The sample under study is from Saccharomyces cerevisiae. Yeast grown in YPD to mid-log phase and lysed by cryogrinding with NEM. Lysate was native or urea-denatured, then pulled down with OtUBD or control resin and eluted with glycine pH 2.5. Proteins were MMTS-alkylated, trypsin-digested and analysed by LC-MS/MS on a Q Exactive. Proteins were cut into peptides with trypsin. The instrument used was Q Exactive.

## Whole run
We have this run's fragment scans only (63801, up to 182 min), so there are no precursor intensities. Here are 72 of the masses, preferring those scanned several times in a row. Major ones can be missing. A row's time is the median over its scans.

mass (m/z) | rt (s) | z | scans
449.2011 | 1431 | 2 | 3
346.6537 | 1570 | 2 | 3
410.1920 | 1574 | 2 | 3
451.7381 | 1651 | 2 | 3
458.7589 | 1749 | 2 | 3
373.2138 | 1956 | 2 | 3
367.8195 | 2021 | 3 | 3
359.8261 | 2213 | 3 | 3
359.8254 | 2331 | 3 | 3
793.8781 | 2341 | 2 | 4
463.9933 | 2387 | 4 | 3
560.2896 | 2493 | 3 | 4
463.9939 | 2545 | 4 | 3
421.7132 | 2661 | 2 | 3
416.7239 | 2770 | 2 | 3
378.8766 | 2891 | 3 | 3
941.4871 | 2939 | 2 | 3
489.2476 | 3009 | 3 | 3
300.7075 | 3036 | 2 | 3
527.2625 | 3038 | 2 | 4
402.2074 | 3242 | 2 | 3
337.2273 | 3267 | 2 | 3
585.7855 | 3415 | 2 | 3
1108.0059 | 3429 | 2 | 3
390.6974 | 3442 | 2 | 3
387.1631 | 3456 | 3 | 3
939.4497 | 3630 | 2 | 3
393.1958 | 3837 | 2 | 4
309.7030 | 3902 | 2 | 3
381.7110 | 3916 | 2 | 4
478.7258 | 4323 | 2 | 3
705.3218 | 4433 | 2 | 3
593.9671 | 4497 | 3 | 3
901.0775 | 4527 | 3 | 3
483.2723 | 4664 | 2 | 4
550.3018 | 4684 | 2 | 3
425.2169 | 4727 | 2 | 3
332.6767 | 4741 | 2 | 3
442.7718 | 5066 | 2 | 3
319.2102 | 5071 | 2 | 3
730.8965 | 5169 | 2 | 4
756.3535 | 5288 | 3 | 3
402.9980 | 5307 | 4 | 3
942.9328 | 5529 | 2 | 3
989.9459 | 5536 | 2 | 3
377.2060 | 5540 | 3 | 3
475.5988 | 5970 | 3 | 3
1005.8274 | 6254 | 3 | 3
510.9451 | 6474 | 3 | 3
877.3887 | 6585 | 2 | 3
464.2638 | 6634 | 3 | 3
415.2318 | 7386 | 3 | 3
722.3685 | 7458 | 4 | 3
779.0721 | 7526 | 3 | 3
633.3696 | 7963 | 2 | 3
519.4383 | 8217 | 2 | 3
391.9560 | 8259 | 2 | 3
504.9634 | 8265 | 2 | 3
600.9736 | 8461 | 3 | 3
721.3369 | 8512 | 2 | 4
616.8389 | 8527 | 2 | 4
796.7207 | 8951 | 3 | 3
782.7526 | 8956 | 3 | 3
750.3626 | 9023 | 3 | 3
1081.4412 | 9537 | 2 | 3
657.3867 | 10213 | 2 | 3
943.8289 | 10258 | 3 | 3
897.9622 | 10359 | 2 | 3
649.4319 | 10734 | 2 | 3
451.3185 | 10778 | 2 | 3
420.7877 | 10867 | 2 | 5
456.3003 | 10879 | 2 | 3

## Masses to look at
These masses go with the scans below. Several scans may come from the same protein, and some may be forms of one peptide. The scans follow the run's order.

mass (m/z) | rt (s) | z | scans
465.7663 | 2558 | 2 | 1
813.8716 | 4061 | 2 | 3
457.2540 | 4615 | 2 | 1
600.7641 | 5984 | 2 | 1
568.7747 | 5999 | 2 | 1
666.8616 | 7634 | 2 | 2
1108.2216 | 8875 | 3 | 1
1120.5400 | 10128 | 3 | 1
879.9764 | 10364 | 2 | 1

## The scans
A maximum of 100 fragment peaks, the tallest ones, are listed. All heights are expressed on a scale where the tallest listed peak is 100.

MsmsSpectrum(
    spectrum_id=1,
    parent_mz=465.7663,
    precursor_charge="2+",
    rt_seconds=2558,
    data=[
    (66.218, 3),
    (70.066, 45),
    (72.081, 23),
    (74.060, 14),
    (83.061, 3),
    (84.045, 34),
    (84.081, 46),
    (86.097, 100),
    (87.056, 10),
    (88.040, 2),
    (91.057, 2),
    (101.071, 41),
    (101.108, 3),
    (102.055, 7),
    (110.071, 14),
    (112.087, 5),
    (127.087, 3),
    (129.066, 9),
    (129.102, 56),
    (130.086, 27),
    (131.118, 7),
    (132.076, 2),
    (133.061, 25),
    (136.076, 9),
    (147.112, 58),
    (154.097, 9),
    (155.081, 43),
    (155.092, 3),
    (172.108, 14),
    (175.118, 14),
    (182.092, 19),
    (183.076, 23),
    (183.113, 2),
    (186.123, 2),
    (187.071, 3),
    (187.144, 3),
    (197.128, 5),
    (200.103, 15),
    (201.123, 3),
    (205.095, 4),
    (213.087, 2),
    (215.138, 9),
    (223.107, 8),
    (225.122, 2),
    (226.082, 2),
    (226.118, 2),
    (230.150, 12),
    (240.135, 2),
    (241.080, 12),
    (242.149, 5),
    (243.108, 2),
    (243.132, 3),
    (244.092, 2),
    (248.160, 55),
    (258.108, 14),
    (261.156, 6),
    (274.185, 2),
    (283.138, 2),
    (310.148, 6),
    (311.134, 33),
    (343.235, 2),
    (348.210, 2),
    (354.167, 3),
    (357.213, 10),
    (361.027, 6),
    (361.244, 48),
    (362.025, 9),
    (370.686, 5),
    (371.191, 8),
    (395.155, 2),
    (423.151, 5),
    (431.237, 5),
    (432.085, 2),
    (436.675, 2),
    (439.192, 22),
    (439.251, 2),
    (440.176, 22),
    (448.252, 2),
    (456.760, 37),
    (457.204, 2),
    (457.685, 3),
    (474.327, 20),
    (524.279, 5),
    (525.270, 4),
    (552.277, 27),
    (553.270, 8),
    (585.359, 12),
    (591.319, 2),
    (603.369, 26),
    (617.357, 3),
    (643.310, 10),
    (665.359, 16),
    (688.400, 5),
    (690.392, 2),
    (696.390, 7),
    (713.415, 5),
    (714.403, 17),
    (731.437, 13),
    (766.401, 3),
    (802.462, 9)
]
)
Call: QAQEILTK
Confidence: 99%
Identified fragments:
ion	m/z
imm(L/I)	86.097
y1	147.112
y1-18	129.102
y2	248.160
y3	361.244
imm(K-17)	84.081
a1	101.071
precursor-18^2	456.760
imm(E-18)	84.045
b3-17	311.134
b5-18	552.277
y1-17	130.086
y5	603.369
b2-17	183.076
b4-18	439.192
b4-17	440.176
y4	474.327
b2-18	182.092
y6-17	714.403
b6-18	665.359
b2	200.103
int. QE	258.108
imm(T)	74.060
a2	172.108
y2-18	230.150
y5-18	585.359
y6-18^2	357.213
y7	802.462
int. LT	215.138
int. QEI	371.191
imm(E)	102.055
b3-18	310.148
int. LT-18	197.128
y6-18	713.415
int. EI	243.132
int. LT-28	187.144
b7-18	766.401
imm(K)	101.108
y3-18	343.235
b4	457.204
int. EI-18	225.122

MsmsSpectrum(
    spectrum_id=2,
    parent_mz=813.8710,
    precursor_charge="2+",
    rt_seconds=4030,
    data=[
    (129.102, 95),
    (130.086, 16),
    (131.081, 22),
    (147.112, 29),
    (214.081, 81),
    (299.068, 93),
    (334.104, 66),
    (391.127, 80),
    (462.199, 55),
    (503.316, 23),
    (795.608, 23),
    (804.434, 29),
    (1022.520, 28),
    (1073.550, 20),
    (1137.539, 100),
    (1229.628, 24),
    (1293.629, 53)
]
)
Call: no reliable match

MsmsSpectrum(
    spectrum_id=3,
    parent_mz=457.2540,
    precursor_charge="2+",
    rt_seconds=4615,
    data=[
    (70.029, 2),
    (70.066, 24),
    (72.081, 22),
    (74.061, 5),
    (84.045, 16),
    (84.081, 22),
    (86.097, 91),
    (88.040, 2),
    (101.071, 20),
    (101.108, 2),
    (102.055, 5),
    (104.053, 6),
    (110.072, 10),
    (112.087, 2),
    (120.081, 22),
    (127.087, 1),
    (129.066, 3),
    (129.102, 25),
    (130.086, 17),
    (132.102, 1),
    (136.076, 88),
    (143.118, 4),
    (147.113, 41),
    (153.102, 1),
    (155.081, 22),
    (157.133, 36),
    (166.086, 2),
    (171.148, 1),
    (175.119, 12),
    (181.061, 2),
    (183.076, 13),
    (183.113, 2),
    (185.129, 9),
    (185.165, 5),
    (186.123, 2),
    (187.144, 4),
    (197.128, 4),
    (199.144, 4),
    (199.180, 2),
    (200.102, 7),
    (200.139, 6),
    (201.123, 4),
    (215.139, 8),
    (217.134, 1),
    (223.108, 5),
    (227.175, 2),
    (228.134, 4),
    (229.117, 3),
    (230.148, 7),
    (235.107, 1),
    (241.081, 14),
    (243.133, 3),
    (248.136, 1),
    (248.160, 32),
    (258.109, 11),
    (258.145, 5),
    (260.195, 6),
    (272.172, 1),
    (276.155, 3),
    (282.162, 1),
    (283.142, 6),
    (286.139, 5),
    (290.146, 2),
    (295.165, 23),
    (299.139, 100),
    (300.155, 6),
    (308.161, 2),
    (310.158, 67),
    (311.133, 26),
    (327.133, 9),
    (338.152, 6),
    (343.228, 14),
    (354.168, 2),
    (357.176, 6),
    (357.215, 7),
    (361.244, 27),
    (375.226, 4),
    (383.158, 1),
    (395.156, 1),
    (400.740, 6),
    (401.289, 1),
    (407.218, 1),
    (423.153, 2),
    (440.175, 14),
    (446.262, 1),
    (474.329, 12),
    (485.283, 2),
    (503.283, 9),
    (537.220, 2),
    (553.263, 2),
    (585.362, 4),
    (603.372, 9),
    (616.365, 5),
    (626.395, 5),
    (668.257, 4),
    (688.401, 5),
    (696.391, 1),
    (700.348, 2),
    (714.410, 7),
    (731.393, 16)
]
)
Relative to scan 1, this peptide measures about 17.02 Da lighter. Recurring here: that scan's y1, y2, y3, y4 and y5. Shifted by that mass: that scan's b2 to 183.076, b4 to 440.175.
Call: [Gln->pyro-Glu]-QAQEILTK
Confidence: 99%
Identified fragments:
ion	m/z
imm(L/I)	86.097
y1	147.113
y2	248.160
y3	361.244
b3	311.133
y1-18	129.102
a2	155.081
imm(K-17)	84.081
imm(Q)	101.071
y1-17	130.086
a1	84.045
b4	440.175
b2	183.076
y4	474.329
y5	603.372
y6-17	714.410
y6-18^2	357.215
y2-18	230.148
a3	283.142
imm(T)	74.061
imm(E)	102.055
y5-18	585.362
b4-17	423.153
b5	553.263
imm(K)	101.108

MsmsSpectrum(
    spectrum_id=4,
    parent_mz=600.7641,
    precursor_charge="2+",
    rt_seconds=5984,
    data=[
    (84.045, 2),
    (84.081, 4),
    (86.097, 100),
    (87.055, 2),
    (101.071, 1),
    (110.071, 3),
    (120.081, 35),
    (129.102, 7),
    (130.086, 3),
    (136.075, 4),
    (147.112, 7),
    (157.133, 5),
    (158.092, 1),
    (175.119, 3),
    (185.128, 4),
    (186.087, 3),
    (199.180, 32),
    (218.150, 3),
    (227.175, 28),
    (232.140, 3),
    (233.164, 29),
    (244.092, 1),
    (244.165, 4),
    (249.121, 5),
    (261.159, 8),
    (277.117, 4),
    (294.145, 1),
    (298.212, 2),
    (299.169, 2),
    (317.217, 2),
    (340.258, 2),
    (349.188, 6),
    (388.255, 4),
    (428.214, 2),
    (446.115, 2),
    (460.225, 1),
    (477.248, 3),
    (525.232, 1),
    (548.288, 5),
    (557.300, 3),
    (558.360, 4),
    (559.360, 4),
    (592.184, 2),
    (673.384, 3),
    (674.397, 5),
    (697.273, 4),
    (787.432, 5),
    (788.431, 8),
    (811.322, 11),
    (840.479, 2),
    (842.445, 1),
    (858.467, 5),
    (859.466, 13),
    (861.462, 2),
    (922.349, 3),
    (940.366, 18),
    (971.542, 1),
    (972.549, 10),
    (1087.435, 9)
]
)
Call: IFENC[Methylthio]AQMAK
Confidence: 99%
Identified fragments:
ion	m/z
imm(L/I)	86.097
imm(F)	120.081
a2	233.164
y8	940.366
y7	811.322
y9	1087.435
b2	261.159
y1	147.112
y1-18	129.102
y3	349.188
int. FE-28	249.121
y5	548.288
imm(K-17)	84.081
int. FE	277.117
y8-18	922.349
y1-17	130.086
y4	477.248
y2	218.150
imm(E-18)	84.045
imm(N)	87.055
imm(Q)	101.071
int. EN	244.092
y4-17	460.225

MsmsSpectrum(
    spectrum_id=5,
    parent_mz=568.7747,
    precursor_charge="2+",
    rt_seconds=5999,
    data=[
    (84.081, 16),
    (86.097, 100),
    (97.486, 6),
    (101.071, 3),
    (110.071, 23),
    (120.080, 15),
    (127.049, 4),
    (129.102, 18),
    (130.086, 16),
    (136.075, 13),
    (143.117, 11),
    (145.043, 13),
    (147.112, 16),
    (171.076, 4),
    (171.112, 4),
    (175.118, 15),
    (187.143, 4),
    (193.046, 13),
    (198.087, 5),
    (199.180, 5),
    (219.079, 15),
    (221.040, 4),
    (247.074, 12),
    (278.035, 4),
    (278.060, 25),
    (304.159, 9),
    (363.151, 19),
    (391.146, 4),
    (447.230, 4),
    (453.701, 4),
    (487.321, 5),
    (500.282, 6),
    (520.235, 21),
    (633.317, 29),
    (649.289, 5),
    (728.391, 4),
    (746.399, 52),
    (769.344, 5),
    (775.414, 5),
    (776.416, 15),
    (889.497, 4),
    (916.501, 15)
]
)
Call: AC[Methylthio]GIIISEER
Confidence: 99%
Identified fragments:
ion	m/z
imm(L/I)	86.097
y6	746.399
y5	633.317
b3	278.060
y4	520.235
a4	363.151
y8	916.501
y1	175.118
a2	193.046
int. GI-28	143.117
y2	304.159
b2	221.040
b4	391.146
int. GI	171.112
y6-18	728.391

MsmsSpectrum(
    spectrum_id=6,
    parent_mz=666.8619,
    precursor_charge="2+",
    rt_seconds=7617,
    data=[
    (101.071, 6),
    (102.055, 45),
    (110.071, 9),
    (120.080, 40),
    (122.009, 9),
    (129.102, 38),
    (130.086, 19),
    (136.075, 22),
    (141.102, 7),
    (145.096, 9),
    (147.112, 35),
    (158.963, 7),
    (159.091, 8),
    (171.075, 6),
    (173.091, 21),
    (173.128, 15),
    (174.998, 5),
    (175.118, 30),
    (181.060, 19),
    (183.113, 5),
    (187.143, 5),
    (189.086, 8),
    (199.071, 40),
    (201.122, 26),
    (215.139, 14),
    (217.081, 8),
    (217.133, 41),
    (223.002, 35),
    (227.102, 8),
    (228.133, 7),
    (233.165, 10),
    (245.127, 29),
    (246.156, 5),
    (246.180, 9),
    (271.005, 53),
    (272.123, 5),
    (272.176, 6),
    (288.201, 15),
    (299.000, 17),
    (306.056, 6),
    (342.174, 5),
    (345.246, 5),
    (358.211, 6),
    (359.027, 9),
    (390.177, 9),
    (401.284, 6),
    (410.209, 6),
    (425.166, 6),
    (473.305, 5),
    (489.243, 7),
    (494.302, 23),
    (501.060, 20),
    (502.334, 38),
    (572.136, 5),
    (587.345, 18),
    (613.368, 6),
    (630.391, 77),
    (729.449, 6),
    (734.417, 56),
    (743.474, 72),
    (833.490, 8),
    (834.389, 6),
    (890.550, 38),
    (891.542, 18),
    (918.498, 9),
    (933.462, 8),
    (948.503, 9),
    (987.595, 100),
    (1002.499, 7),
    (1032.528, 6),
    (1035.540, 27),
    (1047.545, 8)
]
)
Call: ESEPFIQTIIR
Confidence: 99%
Identified fragments:
ion	m/z
y8	987.595
y5	630.391
y6	743.474
a1	102.055
int. PF-28	217.133
imm(F)	120.080
b2-18	199.071
y7	890.550
y4	502.334
y1	175.118
int. PF	245.127
y8^2	494.302
y2	288.201
int. TI	215.139
a2	189.086
int. EP	227.102
b2	217.081
y3	401.284
int. PFI	358.211
b4-18	425.166
imm(Q)	101.071
y5-17	613.368
int. TI-28	187.143

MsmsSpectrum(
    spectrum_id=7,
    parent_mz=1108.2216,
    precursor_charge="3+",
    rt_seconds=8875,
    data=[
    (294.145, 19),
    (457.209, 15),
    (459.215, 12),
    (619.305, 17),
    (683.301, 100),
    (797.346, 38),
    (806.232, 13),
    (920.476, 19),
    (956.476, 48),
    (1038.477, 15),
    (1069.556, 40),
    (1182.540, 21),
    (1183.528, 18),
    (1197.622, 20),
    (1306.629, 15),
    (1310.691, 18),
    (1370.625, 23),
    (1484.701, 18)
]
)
Call: LPATEM[Oxidation]SPLIQLSVGSQAISTGSGALNPEYM[Oxidation]K
Confidence: 90%
Identified fragments:
ion	m/z
y5	683.301
b9	956.476
b10	1069.556
y6	797.346
y13	1370.625
y11	1182.540
b11	1197.622
y2	294.145
b12	1310.691
y5-64	619.305
y3	457.209
y13-64	1306.629
y9	1038.477

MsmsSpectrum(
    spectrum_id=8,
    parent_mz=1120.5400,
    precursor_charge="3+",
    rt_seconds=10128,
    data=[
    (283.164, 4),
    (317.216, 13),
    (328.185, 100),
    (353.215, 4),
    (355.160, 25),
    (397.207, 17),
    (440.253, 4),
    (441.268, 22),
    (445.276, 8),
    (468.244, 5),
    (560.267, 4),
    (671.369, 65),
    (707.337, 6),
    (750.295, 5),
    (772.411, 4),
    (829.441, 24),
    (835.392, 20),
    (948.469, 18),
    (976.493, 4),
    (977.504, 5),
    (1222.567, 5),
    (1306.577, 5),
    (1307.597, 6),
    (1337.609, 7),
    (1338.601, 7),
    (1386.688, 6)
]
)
Call: not identified

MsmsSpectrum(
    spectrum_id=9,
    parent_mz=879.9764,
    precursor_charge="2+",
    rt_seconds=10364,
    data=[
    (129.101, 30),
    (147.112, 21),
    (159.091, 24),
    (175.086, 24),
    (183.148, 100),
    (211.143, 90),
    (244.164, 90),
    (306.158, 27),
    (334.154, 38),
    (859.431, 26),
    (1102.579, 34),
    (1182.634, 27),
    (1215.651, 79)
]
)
Call: FWPIIGPFLESLDPK
Confidence: 90%
Identified fragments:
ion	m/z
int. PI-28	183.148
y2	244.164
int. PI	211.143
y11	1215.651
b2	334.154
y10	1102.579
y1-18	129.101
a2	306.158
b10-18	1182.634
imm(W)	159.091
y1	147.112

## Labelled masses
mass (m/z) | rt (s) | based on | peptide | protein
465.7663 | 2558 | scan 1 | QAQEILTK | CRM1
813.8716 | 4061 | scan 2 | unassigned | -
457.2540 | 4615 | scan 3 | [Gln->pyro-Glu]-QAQEILTK | CRM1
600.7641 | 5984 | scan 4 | IFENC[Methylthio]AQMAK | ERG5
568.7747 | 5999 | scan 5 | AC[Methylthio]GIIISEER | CRM1
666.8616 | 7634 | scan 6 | ESEPFIQTIIR | CRM1
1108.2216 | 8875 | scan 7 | LPATEM[Oxidation]SPLIQLSVGSQAISTGSGALNPEYM[Oxidation]K | CRM1
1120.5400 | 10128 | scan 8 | unassigned | -
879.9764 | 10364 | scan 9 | FWPIIGPFLESLDPK | ERG5

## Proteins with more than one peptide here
- Scans 1, 3, 5, 6 and 7: 4 peptides of Exportin-1 (CRM1, P30822). These scans cover residues 33-40, 380-411, 617-627 and 647-656 of its 1084 residues.
- Scans 4 and 9: 2 peptides of C-22 sterol desaturase ERG5 (ERG5, P54781). These scans cover residues 78-92 and 274-283 of its 538 residues.